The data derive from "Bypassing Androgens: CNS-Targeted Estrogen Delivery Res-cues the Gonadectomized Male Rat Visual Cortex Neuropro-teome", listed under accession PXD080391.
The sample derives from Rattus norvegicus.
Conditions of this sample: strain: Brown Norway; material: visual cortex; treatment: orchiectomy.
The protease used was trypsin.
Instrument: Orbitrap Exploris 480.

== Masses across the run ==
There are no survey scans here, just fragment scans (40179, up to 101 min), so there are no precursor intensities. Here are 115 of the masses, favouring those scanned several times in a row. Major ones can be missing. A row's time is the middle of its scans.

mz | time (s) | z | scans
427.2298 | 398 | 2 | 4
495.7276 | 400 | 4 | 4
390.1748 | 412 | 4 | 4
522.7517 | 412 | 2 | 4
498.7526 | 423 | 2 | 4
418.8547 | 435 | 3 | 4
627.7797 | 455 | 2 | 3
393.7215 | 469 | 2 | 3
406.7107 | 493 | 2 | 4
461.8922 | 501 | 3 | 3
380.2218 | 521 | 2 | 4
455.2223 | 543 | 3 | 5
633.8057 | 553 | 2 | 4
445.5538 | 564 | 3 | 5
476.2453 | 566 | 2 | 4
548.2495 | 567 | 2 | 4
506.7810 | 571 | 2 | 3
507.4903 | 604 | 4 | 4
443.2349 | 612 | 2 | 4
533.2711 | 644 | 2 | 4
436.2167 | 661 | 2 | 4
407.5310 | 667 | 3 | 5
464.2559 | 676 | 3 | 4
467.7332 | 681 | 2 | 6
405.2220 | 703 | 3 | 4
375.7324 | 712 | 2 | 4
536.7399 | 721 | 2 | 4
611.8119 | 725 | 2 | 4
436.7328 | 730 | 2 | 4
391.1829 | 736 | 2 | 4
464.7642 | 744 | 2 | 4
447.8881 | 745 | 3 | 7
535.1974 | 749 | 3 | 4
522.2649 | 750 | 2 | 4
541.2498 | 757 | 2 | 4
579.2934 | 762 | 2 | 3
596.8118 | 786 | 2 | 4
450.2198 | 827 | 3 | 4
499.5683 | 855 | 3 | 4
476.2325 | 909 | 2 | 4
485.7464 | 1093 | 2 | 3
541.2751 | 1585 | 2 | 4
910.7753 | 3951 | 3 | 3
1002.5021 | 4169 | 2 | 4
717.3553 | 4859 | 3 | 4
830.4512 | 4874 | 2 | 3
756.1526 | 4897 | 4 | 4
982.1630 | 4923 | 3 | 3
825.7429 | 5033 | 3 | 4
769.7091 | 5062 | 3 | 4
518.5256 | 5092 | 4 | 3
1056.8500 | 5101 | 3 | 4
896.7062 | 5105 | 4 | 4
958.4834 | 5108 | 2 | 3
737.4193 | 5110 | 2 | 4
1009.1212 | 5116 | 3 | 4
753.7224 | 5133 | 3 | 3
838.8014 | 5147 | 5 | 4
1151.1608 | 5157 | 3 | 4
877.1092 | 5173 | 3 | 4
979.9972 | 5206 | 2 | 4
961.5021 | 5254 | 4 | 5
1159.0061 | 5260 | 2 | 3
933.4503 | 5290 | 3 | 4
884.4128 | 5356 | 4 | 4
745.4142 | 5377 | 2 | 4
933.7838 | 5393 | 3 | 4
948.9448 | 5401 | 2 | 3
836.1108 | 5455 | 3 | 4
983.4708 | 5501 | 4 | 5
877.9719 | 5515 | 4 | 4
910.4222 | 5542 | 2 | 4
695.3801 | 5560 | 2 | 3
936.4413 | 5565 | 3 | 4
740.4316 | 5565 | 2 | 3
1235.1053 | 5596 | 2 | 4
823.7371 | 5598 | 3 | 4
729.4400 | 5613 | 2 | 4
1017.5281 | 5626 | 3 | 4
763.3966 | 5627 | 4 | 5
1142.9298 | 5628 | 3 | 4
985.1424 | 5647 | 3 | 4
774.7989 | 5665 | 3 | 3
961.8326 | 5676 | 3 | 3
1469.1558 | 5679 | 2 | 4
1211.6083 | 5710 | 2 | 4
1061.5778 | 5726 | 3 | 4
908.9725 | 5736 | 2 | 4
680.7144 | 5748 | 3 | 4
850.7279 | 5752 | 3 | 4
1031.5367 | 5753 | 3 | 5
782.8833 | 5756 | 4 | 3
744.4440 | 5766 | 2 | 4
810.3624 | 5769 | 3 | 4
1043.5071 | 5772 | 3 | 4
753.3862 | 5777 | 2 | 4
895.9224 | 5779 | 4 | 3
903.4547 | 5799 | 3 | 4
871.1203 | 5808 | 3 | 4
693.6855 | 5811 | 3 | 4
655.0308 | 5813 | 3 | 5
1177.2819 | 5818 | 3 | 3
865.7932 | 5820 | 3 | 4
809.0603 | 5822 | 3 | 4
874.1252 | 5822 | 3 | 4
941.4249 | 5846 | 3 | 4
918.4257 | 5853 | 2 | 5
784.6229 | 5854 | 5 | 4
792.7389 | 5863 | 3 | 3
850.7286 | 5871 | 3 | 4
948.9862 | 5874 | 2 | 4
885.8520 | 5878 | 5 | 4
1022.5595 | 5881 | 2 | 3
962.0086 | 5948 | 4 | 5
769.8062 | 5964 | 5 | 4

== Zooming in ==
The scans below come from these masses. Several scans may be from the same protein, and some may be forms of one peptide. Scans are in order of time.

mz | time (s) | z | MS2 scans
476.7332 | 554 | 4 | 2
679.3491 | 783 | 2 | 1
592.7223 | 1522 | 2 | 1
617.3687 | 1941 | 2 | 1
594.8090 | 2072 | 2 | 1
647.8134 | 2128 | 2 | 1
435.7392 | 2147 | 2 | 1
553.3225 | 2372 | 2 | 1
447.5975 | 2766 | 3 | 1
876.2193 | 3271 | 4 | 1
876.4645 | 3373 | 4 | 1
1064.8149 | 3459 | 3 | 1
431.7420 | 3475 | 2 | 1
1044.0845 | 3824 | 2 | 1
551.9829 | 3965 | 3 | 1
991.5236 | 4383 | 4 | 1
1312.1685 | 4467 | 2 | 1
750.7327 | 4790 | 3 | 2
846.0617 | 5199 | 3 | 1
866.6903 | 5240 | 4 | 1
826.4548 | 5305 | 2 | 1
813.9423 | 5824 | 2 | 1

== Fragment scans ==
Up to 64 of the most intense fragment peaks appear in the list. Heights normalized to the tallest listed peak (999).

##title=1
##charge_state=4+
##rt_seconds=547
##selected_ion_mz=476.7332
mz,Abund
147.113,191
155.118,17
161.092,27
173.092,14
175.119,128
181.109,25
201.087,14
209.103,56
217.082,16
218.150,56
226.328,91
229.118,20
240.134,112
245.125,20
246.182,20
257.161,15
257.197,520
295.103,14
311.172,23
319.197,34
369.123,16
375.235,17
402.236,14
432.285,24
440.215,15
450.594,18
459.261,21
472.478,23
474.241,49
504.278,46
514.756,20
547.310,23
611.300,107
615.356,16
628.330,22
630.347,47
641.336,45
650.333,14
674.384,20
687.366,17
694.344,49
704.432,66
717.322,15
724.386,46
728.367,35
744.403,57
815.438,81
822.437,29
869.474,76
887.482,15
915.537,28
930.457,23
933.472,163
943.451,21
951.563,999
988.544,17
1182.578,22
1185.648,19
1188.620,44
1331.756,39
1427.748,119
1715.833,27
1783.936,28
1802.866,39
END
Shortlist:
1. TSERENKETTSHETVR (good)
From: Reticulon-3 (Rtn3, Q6RJR6)
Fragment assignments:
161.09  a2
175.12  y1
257.16  y2-NH3
375.24  y3
472.48  prec-NH3(4+)
504.28  y4
641.34  y5
717.32  b6
728.37  y6
930.46  y8
1715.83  y14
1802.87  y15
Looks chimeric with: EKM(ox)DLTAK, charge 2, m/z 476.25; its peaks: y1 147.11, y2 218.15, y3 319.20, y4 432.29, y5 547.31, y6 694.34, y7 822.44

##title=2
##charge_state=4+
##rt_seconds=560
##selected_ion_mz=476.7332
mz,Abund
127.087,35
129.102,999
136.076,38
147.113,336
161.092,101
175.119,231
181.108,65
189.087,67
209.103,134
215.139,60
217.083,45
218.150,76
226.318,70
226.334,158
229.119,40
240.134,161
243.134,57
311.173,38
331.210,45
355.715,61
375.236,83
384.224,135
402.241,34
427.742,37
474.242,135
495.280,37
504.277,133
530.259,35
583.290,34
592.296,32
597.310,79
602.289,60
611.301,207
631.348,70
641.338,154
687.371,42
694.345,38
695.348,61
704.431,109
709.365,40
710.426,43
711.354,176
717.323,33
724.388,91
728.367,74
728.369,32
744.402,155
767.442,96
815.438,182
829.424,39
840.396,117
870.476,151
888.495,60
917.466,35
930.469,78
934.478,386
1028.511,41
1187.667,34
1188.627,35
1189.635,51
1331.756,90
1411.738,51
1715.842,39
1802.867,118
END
Same precursor as scan 1 and at about the same time. The peaks in common include that scan's y1, y3, y4, y5, y6, y8, y14 and y15.
Shortlist:
1. TSERENKETTSHETVR (firm)
From: Reticulon-3 (Rtn3, Q6RJR6)
Fragment assignments:
161.09  a2
175.12  y1
189.09  b2
375.24  y3
504.28  y4
530.26  y9(2+)
641.34  y5
711.35  y6-NH3
717.32  b6
728.37  y6
829.42  y7
930.47  y8
1715.84  y14
1802.87  y15

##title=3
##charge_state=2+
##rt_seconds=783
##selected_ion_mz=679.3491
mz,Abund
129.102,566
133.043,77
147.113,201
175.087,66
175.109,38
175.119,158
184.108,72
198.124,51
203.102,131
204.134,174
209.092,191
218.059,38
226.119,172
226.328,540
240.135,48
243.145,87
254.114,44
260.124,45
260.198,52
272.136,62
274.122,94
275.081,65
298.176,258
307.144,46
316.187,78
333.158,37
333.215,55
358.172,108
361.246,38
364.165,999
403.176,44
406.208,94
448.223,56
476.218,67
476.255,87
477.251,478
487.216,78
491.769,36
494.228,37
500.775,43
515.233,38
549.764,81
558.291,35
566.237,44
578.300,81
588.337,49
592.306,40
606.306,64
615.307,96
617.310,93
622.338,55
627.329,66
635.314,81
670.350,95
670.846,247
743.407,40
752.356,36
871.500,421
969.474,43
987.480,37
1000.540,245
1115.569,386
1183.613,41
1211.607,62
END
Shortlist: no reliable match

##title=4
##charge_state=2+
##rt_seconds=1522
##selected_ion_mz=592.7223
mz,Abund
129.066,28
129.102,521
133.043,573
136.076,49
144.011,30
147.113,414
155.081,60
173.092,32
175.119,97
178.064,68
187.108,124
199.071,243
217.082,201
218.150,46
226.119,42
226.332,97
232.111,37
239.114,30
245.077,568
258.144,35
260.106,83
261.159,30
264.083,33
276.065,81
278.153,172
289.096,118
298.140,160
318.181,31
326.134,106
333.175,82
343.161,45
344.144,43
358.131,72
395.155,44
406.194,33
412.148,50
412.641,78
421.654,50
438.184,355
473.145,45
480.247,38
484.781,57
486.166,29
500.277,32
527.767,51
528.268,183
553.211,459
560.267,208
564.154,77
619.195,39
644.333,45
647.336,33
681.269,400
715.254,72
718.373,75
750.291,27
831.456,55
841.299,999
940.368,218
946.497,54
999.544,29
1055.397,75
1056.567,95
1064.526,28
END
Shortlist:
1. EDAMMGEDMR (fair)
2. EDAMGMEDMR (speculative)
The order of two neighbouring residues is in doubt.
From: Fibrocystin (Pkhd1, A0A0G2K2W1), if the peptide is right
Fragment assignments (first sequence):
175.12  y1
217.08  a2
245.08  b2
940.37  y8
1055.40  y9

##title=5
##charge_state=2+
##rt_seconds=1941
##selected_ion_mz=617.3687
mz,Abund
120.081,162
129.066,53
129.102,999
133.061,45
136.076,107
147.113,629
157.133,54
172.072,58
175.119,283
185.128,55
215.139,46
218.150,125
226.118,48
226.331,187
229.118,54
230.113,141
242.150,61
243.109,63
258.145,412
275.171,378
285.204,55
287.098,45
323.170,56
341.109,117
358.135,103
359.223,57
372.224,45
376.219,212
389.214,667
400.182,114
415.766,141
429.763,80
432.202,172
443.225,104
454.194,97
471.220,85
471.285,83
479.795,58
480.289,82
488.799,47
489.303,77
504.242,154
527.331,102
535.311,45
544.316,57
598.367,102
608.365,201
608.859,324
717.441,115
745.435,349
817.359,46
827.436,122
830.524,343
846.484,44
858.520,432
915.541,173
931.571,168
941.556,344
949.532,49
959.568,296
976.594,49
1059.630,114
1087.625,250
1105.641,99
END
Shortlist:
1. KRLEAFLTQK (firm)
From: Dual specificity mitogen-activated protein kinase kinase 1 (Map2k1, Q01986) (or a close relative)
Fragment assignments:
120.08  immonium F
129.10  y1-H2O
147.11  y1
215.14  internal LT
230.11  internal TQ
258.15  y2-NH3
275.17  y2
285.20  b2
376.22  y3
429.76  b7(2+)
480.29  b8(2+)
489.30  y4
527.33  b4
535.31  b9-H2O(2+)
544.32  b9(2+)
598.37  b5
608.37  prec-H2O(2+)
608.86  prec-NH3(2+)
717.44  a6
745.44  b6
830.52  a7
858.52  b7
931.57  a8
941.56  b8-H2O
949.53  y8
959.57  b8
1059.63  a9
1087.63  b9
1105.64  y9

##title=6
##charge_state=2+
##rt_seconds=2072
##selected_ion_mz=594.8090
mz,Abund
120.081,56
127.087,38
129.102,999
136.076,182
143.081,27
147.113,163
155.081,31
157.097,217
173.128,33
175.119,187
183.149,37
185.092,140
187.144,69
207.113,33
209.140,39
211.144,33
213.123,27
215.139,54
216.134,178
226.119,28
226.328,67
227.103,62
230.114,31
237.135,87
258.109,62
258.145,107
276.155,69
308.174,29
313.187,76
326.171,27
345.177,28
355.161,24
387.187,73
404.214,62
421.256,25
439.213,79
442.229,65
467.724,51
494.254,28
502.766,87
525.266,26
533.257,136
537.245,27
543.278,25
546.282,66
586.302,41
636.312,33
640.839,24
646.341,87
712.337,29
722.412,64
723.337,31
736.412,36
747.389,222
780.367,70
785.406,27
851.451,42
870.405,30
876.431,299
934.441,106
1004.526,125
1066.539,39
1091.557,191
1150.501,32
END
Shortlist:
1. KQWRGEQEK (good)
From: WW and C2 domain containing 2 (Wwc2, D4AEJ5)
Fragment assignments:
129.10  y1-H2O
147.11  y1
258.15  y2-H2O
276.16  y2
387.19  y3-NH3
404.21  y3
533.26  y4
586.30  prec-NH3(2+)
785.41  b6
Looks chimeric with: VGVGPGSVC(cam)TTR, charge 2, m/z 595.30; its peaks: b2 157.10, y1 175.12, b4 313.19, y4 537.25, y5 636.31, y7 780.37, y9 934.44

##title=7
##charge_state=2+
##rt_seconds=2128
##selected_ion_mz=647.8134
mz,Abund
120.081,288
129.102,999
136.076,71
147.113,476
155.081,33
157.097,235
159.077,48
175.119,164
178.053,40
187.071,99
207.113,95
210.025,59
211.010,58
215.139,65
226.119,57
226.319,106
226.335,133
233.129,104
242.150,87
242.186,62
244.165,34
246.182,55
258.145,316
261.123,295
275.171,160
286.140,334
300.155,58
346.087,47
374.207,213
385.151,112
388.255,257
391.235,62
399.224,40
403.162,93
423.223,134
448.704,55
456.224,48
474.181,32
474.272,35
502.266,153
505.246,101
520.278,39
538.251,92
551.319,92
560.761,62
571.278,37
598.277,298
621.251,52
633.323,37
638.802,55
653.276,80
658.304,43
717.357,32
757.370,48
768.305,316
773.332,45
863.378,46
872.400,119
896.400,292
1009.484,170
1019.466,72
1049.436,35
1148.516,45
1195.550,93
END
Shortlist:
1. VGELKDDDFEK (firm)
From: Dual specificity mitogen-activated protein kinase kinase 1 (Map2k1, Q01986)
Fragment assignments:
120.08  immonium F
129.10  a2
147.11  y1
157.10  b2
159.08  internal GE-CO
187.07  internal GE
242.19  internal LK
258.15  a3
286.14  b3
300.16  internal GEL
346.09  internal DDD
399.22  b4
423.22  y3
448.70  y7(2+)
474.18  internal KDDD
505.25  y8(2+)
538.25  y4
560.76  y9-H2O(2+)
598.28  y10(2+)
638.80  prec-H2O(2+)
653.28  y5
757.37  b7
768.31  y6
872.40  b8
896.40  y7
1009.48  y8
1019.47  b9
1148.52  b10
1195.55  y10

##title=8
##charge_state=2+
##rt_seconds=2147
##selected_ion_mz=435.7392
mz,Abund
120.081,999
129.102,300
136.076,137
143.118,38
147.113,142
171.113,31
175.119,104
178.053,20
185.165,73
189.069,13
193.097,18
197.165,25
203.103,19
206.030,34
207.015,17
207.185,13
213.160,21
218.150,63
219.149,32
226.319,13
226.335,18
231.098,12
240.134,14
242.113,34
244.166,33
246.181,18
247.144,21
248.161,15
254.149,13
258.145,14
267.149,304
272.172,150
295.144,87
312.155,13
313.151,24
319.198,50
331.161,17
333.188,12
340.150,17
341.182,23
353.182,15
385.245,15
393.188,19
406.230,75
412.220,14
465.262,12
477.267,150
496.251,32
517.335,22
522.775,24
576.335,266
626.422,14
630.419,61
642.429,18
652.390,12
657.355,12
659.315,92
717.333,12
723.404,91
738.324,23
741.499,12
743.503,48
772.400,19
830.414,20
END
Shortlist:
1. FFVASTAK (firm)
From: Succinate--CoA ligase [GDP-forming] subunit beta, mitochondrial (Suclg2, A0A8I6AHY6)
Fragment assignments:
120.08  immonium F
129.10  y1-H2O
143.12  internal VA-CO
147.11  y1
171.11  internal VA
218.15  y2
219.15  internal FV-CO
240.13  internal VAS-H2O
247.14  internal FV
258.15  internal VAS
267.15  a2
295.14  b2
319.20  y3
331.16  internal ASTA
406.23  y4
477.27  y5
576.34  y6
723.40  y7

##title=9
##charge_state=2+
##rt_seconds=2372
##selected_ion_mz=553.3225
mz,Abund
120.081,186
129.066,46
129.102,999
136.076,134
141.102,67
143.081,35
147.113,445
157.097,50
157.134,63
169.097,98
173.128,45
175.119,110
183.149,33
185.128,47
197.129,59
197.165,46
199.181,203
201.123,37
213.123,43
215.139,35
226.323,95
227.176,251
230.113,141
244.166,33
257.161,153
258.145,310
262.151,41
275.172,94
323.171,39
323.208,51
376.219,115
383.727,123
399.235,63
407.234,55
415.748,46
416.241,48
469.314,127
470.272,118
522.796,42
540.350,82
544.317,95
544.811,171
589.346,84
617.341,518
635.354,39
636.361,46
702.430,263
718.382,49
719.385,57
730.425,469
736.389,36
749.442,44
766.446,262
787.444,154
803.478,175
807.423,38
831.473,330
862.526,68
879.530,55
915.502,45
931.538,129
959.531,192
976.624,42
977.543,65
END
Relative to scan 5, this peptide measures about 128.09 Da lighter. The peaks in common include scan 5's y1, y2 and y3. Shifted by that mass: scan 5's b4 to 399.24 (b3 here), b5 to 470.27 (b4 here), b6 to 617.34 (b5 here), b7 to 730.43 (b6 here), b8 to 831.47 (b7 here).
Shortlist:
1. RLEAFLTQK (firm)
From: Dual specificity mitogen-activated protein kinase kinase 1 (Map2k1, Q01986) (or a close relative)
Fragment assignments:
120.08  immonium F
129.10  y1-H2O
147.11  y1
197.13  internal LT-H2O
215.14  internal LT
230.11  internal TQ
257.16  y2-H2O
258.15  y2-NH3
275.17  y2
376.22  y3
399.24  b3
407.23  b7-H2O(2+)
416.24  b7(2+)
470.27  b4
544.32  prec-H2O(2+)
544.81  prec-NH3(2+)
589.35  a5
617.34  b5
702.43  a6
730.43  b6
803.48  a7
831.47  b7
931.54  a8
959.53  b8

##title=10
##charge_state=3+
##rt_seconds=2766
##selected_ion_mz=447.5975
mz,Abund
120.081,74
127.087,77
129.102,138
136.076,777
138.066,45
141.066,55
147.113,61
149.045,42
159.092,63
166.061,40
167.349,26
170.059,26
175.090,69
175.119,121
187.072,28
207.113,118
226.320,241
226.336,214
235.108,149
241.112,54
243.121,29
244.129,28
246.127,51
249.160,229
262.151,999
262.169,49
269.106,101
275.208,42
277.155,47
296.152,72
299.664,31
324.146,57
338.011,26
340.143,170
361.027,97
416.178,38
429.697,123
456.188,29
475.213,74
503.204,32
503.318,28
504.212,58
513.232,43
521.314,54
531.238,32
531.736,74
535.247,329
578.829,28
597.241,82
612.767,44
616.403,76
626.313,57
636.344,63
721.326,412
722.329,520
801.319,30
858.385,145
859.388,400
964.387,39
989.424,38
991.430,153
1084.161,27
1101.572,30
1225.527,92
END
Shortlist:
1. DGKDPLVLLDKK (good)
From: Reticulon-3 (Rtn3, Q6RJR6)
Fragment assignments:
129.10  y1-H2O
147.11  y1
275.21  y2
416.18  b4
503.32  y4
513.23  b5
616.40  y5
626.31  b6
Looks chimeric with: IYAMHWGTDSR, charge 3, m/z 446.21; its peaks: y1 175.12, y2 262.15, b2 277.16, y5 535.25, y6 721.33, y7 858.39, b7 859.39, y8 989.42

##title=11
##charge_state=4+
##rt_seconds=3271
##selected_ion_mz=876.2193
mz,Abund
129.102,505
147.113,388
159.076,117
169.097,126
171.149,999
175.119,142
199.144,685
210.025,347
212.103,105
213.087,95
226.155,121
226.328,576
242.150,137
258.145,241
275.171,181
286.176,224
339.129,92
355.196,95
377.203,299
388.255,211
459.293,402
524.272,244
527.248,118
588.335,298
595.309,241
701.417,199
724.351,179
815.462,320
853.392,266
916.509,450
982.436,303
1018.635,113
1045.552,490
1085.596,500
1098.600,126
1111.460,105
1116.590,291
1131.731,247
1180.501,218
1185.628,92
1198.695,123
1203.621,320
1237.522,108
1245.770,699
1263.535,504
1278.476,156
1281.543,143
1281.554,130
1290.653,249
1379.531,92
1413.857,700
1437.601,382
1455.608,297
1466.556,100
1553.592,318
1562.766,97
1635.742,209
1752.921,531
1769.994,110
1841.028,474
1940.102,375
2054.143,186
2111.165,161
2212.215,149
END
Shortlist:
1. PKKKPTPIQLNPAPDGSAVNGTSSAETNLEALQK (firm)
From: Dual specificity mitogen-activated protein kinase kinase 1 (Map2k1, Q01986)
Fragment assignments:
129.10  y1-H2O
147.11  y1
159.08  internal SA
169.10  internal PA
212.10  internal NP
213.09  internal PD
226.16  b2
242.15  internal IQ
258.15  y2-NH3
275.17  y2
388.26  y3
459.29  y4
527.25  internal PDGSAV
588.34  y5
701.42  y6
815.46  y7
916.51  y8
1018.64  b9
1045.55  y9
1116.59  y10
1131.73  b10
1203.62  y11
1245.77  b11
1290.65  y12
1413.86  b13
1562.77  y15
1769.99  b17
1841.03  b18
1940.10  b19
2054.14  b20
2111.17  b21
2212.22  b22

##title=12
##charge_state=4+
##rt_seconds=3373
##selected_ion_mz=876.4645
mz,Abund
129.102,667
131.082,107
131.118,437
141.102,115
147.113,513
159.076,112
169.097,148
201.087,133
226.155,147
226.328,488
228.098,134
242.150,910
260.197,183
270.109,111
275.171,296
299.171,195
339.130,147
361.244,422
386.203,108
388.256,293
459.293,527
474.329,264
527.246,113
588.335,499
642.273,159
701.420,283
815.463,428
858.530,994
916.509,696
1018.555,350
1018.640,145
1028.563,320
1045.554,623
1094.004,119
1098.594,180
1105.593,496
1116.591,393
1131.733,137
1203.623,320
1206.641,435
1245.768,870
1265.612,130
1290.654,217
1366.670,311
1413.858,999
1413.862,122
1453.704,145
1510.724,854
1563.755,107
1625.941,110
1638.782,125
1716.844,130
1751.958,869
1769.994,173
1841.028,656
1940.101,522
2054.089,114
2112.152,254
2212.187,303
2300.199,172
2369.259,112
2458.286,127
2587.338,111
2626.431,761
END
Relative to scan 11, this peptide measures about 0.98 Da heavier. The peaks in common include that scan's y5, y6, y7, y8, y9, y10, y11 and y12. Shifted by that mass: scan 11's b21 to 2112.15, y15 to 1563.76.
Shortlist:
1. PKKKPTPIQLNPAPDGSAVN(deam)GTSSAETNLEALQK (good)
From: Dual specificity mitogen-activated protein kinase kinase 1 (Map2k1, Q01986)
Fragment assignments:
129.10  y1-H2O
131.08  internal SA-CO
141.10  internal PA-CO
147.11  y1
159.08  internal SA
169.10  internal PA
201.09  internal AE
226.16  b2
242.15  internal IQ
270.11  internal PDG
275.17  y2
388.26  y3
459.29  y4
527.25  internal PDGSAV
588.34  y5
701.42  y6
815.46  y7
916.51  y8
1018.64  b9
1045.55  y9
1116.59  y10
1131.73  b10
1203.62  y11
1245.77  b11
1290.65  y12
1413.86  b13
1563.76  y15
1625.94  b15
1716.84  y17-NH3
1769.99  b17
1841.03  b18
1940.10  b19
2112.15  b21
2369.26  b24-H2O
2458.29  b25
2587.34  b26

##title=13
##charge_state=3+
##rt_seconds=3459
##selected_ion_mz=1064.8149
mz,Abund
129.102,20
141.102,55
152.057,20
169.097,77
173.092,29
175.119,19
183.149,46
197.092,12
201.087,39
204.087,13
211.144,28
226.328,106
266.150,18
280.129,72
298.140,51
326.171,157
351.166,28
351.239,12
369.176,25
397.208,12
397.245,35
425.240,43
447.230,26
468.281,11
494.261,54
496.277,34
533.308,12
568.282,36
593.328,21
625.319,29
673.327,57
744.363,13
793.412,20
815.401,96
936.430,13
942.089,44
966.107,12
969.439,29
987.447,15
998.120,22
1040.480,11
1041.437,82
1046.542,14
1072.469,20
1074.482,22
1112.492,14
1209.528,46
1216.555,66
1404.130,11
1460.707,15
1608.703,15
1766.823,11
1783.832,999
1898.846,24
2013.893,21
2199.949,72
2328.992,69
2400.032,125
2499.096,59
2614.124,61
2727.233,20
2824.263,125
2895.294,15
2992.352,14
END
Shortlist:
1. EAPAPLDVAEGEDDPRAGADAASGDAAPEASGGR (firm)
From: Phosphoinositide phospholipase C (Plcl1, A6IP21)
Fragment assignments:
141.10  internal AP-CO
169.10  internal AP
173.09  a2
175.12  y1
183.15  internal PL-CO
201.09  b2
211.14  internal PL
266.15  internal PAP
280.13  b3-H2O
298.14  b3
326.17  internal PLD
351.17  b4-H2O
369.18  b4
397.21  internal APLD
425.24  internal PLDV
447.23  y5
494.26  internal PAPLD
496.28  internal PLDVA
568.28  internal PRAGAD
593.33  internal PAPLDV
625.32  internal PLDVAE
673.33  y7
744.36  y8
793.41  b8
815.40  y9
969.44  y11-H2O
987.45  y11
998.12  y32(3+)
1074.48  y12
1216.56  y14
1404.13  y30-NH3(2+)
1783.83  y20
1898.85  y21
2013.89  y22
2199.95  y24
2328.99  y25
2400.03  y26
2499.10  y27
2614.12  y28
2824.26  y30
2895.29  y31
2992.35  y32

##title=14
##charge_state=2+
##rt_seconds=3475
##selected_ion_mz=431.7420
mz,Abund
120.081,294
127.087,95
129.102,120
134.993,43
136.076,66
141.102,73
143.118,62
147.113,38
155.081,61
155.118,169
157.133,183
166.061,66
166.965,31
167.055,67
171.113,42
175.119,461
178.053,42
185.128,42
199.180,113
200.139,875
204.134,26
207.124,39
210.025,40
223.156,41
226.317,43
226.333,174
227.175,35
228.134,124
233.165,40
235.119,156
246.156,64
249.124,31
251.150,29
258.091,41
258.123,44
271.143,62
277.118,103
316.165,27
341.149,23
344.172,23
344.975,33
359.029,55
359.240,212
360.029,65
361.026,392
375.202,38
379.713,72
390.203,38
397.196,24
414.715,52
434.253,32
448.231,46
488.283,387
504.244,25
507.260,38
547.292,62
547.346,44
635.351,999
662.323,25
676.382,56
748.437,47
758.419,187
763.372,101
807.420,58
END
Shortlist:
1. NLFELAR (good)
From: Vacuolar protein sorting-associated protein 4A (Vps4a, Q793F9)
Fragment assignments:
120.08  immonium F
157.13  internal LA-CO
175.12  y1
185.13  internal LA
200.14  a2
228.13  b2
246.16  y2
249.12  internal FE-CO
277.12  internal FE
359.24  y3
375.20  b3
390.20  internal LFE
488.28  y4
504.24  b4
635.35  y5
748.44  y6

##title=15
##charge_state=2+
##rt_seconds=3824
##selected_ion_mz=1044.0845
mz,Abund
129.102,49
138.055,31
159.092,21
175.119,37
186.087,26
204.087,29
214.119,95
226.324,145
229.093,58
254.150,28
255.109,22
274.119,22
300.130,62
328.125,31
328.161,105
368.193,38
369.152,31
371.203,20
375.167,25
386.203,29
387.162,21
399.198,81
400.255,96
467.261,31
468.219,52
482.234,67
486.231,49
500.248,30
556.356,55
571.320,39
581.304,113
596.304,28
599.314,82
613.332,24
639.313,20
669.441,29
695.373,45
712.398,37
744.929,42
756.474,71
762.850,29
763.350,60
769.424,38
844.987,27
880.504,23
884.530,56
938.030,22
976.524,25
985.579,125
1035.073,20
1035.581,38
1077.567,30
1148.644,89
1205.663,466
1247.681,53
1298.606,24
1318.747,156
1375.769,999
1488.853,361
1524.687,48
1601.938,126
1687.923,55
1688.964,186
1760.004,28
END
Shortlist:
1. VNNASLIGLGYTQSLRPGVK (firm)
From: Non-selective voltage-gated ion channel VDAC3 (Vdac3, Q9R1Z0)
Fragment assignments:
129.10  y1-H2O
186.09  internal NA
214.12  b2
229.09  internal NN
254.15  internal PGV
300.13  internal NNA
328.16  b3
371.20  a4
386.20  internal NASL
387.16  internal NNAS
399.20  b4
400.26  y4
468.22  b5-H2O
486.23  b5
556.36  y5
571.32  a6
581.30  b6-H2O
599.31  b6
669.44  y6
695.37  b7-NH3
712.40  b7
744.93  y14(2+)
756.47  y7
769.42  b8
844.99  y16(2+)
880.50  y17(2+)
884.53  y8
985.58  y9
1035.07  prec-H2O(2+)
1035.58  prec-H2O(2+) 13C
1148.64  y10
1205.66  y11
1318.75  y12
1375.77  y13
1488.85  y14
1601.94  y15
1687.92  b16
1688.96  y16
1760.00  y17

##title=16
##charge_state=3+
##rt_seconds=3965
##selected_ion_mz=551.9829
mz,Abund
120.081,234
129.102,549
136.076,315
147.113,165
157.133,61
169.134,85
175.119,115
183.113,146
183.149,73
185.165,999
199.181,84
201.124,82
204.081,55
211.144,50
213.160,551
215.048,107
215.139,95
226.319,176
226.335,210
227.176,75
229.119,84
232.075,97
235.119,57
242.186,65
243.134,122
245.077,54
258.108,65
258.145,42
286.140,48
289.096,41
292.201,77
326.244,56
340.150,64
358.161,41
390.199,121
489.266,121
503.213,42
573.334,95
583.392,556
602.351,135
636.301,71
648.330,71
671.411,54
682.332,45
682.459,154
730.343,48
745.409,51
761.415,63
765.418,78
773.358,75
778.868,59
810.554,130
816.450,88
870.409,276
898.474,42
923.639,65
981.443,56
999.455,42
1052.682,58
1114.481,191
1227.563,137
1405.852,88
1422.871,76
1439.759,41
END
Shortlist:
1. AC(cam)QELELKVPLVVR (firm)
From: Succinate--CoA ligase [GDP-forming] subunit beta, mitochondrial (Suclg2, A0A8I6AHY6)
Fragment assignments:
175.12  y1
204.08  a2
232.08  b2
292.20  y5(2+)
583.39  y5
682.46  y6
810.55  y7
923.64  y8
1052.68  y9
1405.85  y12-NH3
1422.87  y12
Looks chimeric with: LVLEVAQHLGESTVR, charge 3, m/z 550.98; its peaks: b2 213.16, b3 326.24, y6 648.33, y7 761.42, y8 898.47

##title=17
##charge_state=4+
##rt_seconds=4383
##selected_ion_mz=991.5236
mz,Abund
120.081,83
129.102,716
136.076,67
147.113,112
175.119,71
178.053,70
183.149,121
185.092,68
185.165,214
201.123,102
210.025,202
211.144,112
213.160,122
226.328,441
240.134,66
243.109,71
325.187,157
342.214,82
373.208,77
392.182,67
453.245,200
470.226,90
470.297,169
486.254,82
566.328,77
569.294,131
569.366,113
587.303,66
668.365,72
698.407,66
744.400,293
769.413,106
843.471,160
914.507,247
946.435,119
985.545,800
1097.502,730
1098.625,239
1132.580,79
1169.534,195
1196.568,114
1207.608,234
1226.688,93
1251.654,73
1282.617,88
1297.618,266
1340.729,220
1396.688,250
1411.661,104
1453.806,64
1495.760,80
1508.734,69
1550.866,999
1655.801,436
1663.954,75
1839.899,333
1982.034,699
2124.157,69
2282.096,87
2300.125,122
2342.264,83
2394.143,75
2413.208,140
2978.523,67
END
Shortlist:
1. VLKEVESVTPEHC(cam)IFASNTSALPINQIAAVSQRPEK (firm)
From: Trifunctional enzyme subunit alpha, mitochondrial (Hadha, Q64428)
Fragment assignments:
120.08  immonium F
129.10  y1-H2O
147.11  y1
183.15  internal LP-CO
185.17  a2
201.12  internal VT
211.14  internal LP
213.16  b2
243.11  internal NQ
325.19  internal PIN
373.21  y3
453.25  internal PINQ
470.30  b4
486.25  internal KEVE
566.33  internal PINQI
569.37  b5
698.41  b6
744.40  y6
843.47  y7
914.51  y8
1098.63  y10
1226.69  y11
1340.73  y12
1453.81  y13
1508.73  b13
1550.87  y14
1663.95  y15
1982.03  prec(2+)
2124.16  y20
2282.10  b21-H2O
2300.13  b21
2342.26  y22
2413.21  b22
2978.52  b27

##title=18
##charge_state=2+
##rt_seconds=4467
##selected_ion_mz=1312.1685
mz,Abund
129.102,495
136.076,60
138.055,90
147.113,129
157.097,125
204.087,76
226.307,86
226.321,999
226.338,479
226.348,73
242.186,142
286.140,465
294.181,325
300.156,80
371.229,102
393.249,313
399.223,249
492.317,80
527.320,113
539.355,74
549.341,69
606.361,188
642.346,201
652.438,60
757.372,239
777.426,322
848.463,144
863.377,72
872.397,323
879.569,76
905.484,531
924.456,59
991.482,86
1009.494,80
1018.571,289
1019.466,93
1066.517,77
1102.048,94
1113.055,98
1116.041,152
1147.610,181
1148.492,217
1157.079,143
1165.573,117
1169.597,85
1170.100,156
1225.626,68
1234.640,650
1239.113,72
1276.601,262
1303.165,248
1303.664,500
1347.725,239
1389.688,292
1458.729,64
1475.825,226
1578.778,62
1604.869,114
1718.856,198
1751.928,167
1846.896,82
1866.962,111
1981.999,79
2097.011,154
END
Relative to scan 7, the neutral mass is about 1328.71 Da heavier. Shared peaks include that scan's b2, b3, b4, b7, b8, b9 and y1. Moved by the same mass, divided by the ion's charge: that scan's y3 to 1751.93 (y17 here), y4 to 1866.96 (y18 here), y5 to 1982.00 (y19 here), y6 to 2097.01 (y20 here), y7(2+) to 1113.06 (y21(2+) here).
Shortlist:
1. VGELKDDDFEKISELGAGNGGVVFK (firm)
From: Dual specificity mitogen-activated protein kinase kinase 1 (Map2k1, Q01986)
Fragment assignments:
129.10  a2
147.11  y1
157.10  b2
242.19  internal LK
286.14  b3
294.18  y2
300.16  internal GEL
371.23  a4
393.25  y3
399.22  b4
492.32  y4
527.32  b5
549.34  y5
606.36  y6
642.35  b6
757.37  b7
777.43  y8
848.46  y9
872.40  b8
905.48  y10
1009.49  b19(2+)
1018.57  y11
1019.47  b9
1066.52  b21(2+)
1113.06  y21(2+)
1116.04  b22(2+)
1147.61  y12
1165.57  b23(2+)
1169.60  y22(2+)
1170.10  y22(2+) 13C
1234.64  y13
1239.11  b24(2+)
1276.60  b11
1303.17  prec-H2O(2+)
1303.66  prec-NH3(2+)
1347.73  y14
1389.69  b12
1475.83  y15
1604.87  y16
1718.86  b15
1751.93  y17
1846.90  b17
1866.96  y18
1982.00  y19
2097.01  y20

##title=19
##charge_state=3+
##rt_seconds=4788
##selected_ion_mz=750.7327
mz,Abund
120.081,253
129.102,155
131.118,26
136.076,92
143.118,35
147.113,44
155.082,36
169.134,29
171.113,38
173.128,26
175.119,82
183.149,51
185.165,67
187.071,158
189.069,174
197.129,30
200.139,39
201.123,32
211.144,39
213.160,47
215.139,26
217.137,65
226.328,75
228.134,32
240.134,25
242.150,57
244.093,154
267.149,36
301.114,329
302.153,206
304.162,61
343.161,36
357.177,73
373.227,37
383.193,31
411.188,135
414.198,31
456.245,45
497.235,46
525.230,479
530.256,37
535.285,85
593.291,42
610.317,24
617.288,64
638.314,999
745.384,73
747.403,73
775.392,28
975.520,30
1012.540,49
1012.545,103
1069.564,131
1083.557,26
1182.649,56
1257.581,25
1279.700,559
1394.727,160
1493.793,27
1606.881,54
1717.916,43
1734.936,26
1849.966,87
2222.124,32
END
Shortlist:
1. MGLVDQLVDPLGPGIKSPEER (firm)
From: Trifunctional enzyme subunit alpha, mitochondrial (Hadha, Q64428)
Fragment assignments:
175.12  y1
189.07  b2
302.15  b3
304.16  y2
343.16  internal VDQ
357.18  internal DQL
383.19  internal DPLG
456.25  internal LVDQ
530.26  y4
535.29  y10(2+)
617.29  y5
745.38  y6
747.40  y14(2+)
1012.54  y9
1069.56  y10
1182.65  y11
1279.70  y12
1394.73  y13
1493.79  y14
1606.88  y15
1717.92  y16-NH3
1734.94  y16
1849.97  y17

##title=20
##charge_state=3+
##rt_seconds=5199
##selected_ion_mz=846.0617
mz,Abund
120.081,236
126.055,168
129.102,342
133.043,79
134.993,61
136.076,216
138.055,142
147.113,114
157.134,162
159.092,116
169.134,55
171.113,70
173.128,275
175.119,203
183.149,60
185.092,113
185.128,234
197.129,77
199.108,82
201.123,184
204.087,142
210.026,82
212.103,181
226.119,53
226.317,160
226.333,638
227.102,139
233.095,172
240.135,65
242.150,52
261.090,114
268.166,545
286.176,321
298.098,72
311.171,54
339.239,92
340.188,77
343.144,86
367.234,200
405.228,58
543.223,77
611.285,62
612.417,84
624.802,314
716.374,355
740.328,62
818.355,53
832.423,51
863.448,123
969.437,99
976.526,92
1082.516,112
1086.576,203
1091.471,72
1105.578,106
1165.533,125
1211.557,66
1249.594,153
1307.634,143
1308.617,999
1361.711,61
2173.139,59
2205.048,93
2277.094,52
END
Shortlist:
1. EMAPNMAEWDQKELFPVDVMR (firm)
From: Isobutyryl-CoA dehydrogenase, mitochondrial (Acad8, A0A8I5ZQL5)
Fragment assignments:
120.08  immonium F
159.09  immonium W
175.12  y1
233.10  a2
261.09  b2
405.23  y3
543.22  b5
716.37  y6
863.45  y7
976.53  y8
1105.58  y9
1361.71  y11
2205.05  y18

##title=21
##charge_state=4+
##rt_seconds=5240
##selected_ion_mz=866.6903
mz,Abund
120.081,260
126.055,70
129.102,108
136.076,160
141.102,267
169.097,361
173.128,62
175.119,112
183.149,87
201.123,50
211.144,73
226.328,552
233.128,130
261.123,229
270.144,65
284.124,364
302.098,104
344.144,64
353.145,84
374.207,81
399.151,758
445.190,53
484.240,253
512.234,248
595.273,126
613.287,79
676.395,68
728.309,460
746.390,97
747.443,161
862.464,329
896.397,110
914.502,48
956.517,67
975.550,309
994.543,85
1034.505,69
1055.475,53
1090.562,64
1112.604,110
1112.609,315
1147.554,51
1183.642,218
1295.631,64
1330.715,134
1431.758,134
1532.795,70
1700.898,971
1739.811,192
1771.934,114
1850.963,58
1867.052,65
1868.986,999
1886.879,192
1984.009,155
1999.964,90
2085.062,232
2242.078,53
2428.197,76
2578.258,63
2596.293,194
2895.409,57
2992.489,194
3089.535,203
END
Shortlist:
1. YPIPPPDAKELELLFGC(cam)QVEGDAAETPPRPR picked at isotope +1 (good)
From: Dual specificity mitogen-activated protein kinase kinase 1 (Map2k1, Q01986)
Fragment assignments:
120.08  immonium F
136.08  immonium Y
175.12  y1
233.13  a2
261.12  b2
284.12  internal PDA
302.10  internal EGD
374.21  b3
445.19  internal GC(cam)QV
862.46  b15(2+)
994.54  y9
1090.56  b10-H2O
1295.63  y12
1739.81  y16
1886.88  y17
1999.96  y18
2242.08  y20
2895.41  y26
2992.49  y27
3089.54  y28

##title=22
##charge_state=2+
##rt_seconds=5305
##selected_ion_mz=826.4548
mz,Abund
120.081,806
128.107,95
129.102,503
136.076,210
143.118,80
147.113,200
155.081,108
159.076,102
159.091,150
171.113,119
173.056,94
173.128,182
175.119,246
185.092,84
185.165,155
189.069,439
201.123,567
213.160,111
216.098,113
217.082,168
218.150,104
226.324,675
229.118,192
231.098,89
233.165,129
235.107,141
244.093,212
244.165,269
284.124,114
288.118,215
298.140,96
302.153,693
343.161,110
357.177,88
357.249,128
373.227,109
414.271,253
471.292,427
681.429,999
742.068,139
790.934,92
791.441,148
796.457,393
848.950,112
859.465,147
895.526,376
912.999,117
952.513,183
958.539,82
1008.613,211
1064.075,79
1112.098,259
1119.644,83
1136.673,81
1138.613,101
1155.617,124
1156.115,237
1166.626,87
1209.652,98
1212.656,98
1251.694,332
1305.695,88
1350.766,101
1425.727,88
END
Compared with scan 19, the neutral mass is about 598.28 Da lighter. The peaks in common include scan 19's b2 and b3. Shifted by that mass: scan 19's y10 to 471.29 (y5 here), y12 to 681.43 (y7 here), y13 to 796.46 (y8 here), y14 to 895.53 (y9 here), y15 to 1008.61 (y10 here).
Shortlist:
1. MGLVDQLVDPLGPGIK (firm)
From: Trifunctional enzyme subunit alpha, mitochondrial (Hadha, Q64428)
Fragment assignments:
129.10  y1-H2O
147.11  y1
189.07  b2
302.15  b3
343.16  internal VDQ
357.18  internal DQL
414.27  y4
471.29  y5
681.43  y7
796.46  y8
895.53  y9
1008.61  y10
1119.64  y11-NH3
1136.67  y11
1251.69  y12
1350.77  y13

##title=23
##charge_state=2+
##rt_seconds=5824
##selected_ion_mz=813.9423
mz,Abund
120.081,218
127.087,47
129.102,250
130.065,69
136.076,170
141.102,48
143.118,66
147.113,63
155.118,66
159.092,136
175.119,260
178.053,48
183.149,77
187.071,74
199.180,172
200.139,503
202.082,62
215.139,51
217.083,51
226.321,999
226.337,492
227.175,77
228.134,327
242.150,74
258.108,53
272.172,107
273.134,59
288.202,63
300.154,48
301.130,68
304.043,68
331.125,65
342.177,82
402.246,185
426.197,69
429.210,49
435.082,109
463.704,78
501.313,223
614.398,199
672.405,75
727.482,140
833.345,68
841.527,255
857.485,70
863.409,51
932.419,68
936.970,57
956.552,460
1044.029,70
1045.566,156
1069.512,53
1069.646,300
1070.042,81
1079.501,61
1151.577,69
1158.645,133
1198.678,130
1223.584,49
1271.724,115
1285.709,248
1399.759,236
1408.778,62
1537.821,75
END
Shortlist:
1. NLNSEIDNILVNLR (firm)
From: Trifunctional enzyme subunit alpha, mitochondrial (Hadha, Q64428)
Fragment assignments:
175.12  y1
199.18  internal IL-CO
200.14  a2
202.08  internal NS
217.08  internal SE
227.18  internal IL
228.13  b2
288.20  y2
331.13  internal NSE
342.18  b3
402.25  y3
429.21  b4
501.31  y4
614.40  y5
727.48  y6
841.53  y7
956.55  y8
1069.65  y9
1198.68  y10
1285.71  y11
1399.76  y12

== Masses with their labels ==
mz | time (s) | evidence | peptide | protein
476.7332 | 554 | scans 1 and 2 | TSERENKETTSHETVR | Rtn3
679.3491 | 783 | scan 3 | not assigned | -
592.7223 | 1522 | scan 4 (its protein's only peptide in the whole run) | EDAMMGEDMR (uncertain) | Pkhd1, if the peptide is right (rests on one peptide)
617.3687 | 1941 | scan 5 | KRLEAFLTQK | Map2k1 (or a close relative)
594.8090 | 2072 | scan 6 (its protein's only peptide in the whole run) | KQWRGEQEK | Wwc2 (rests on one peptide)
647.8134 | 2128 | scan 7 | VGELKDDDFEK | Map2k1
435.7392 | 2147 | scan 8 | FFVASTAK | Suclg2
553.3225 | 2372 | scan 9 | RLEAFLTQK | Map2k1 (or a close relative)
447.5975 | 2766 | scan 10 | DGKDPLVLLDKK | Rtn3
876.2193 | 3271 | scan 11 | PKKKPTPIQLNPAPDGSAVNGTSSAETNLEALQK | Map2k1
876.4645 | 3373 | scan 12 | PKKKPTPIQLNPAPDGSAVN(deam)GTSSAETNLEALQK | Map2k1
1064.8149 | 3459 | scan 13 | EAPAPLDVAEGEDDPRAGADAASGDAAPEASGGR | Plcl1
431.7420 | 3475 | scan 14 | NLFELAR | Vps4a
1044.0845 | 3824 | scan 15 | VNNASLIGLGYTQSLRPGVK | Vdac3
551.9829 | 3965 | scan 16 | AC(cam)QELELKVPLVVR | Suclg2
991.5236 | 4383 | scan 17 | VLKEVESVTPEHC(cam)IFASNTSALPINQIAAVSQRPEK | Hadha
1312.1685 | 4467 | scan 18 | VGELKDDDFEKISELGAGNGGVVFK | Map2k1
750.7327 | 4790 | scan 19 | MGLVDQLVDPLGPGIKSPEER | Hadha
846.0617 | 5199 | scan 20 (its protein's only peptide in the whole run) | EMAPNMAEWDQKELFPVDVMR | Acad8 (rests on one peptide)
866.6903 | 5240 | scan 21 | YPIPPPDAKELELLFGC(cam)QVEGDAAETPPRPR picked at isotope +1 | Map2k1
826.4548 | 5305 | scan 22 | MGLVDQLVDPLGPGIK | Hadha
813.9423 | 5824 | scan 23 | NLNSEIDNILVNLR | Hadha

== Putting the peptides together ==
- Scans 1, 2 and 10: 2 peptides of Reticulon-3 (Rtn3, Q6RJR6). These scans cover residues 96-107 and 472-487 of its 940 residues.
- Scans 5, 7, 9, 11, 12, 18 and 21: 6 peptides of Dual specificity mitogen-activated protein kinase kinase 1 (Map2k1, Q01986). These scans cover residues 2-35, 48-57, 60-84 and 261-291 of its 393 residues. 2 of the peptides could also come from a close relative.
- Scans 8 and 16: 2 peptides of Succinate--CoA ligase [GDP-forming] subunit beta, mitochondrial (Suclg2, A0A8I6AHY6). These scans cover residues 69-76 and 389-402 of its 442 residues.
- Scans 17, 19, 22 and 23: 4 peptides of Trifunctional enzyme subunit alpha, mitochondrial (Hadha, Q64428). These scans cover residues 215-235, 458-493 and 647-660 of its 763 residues.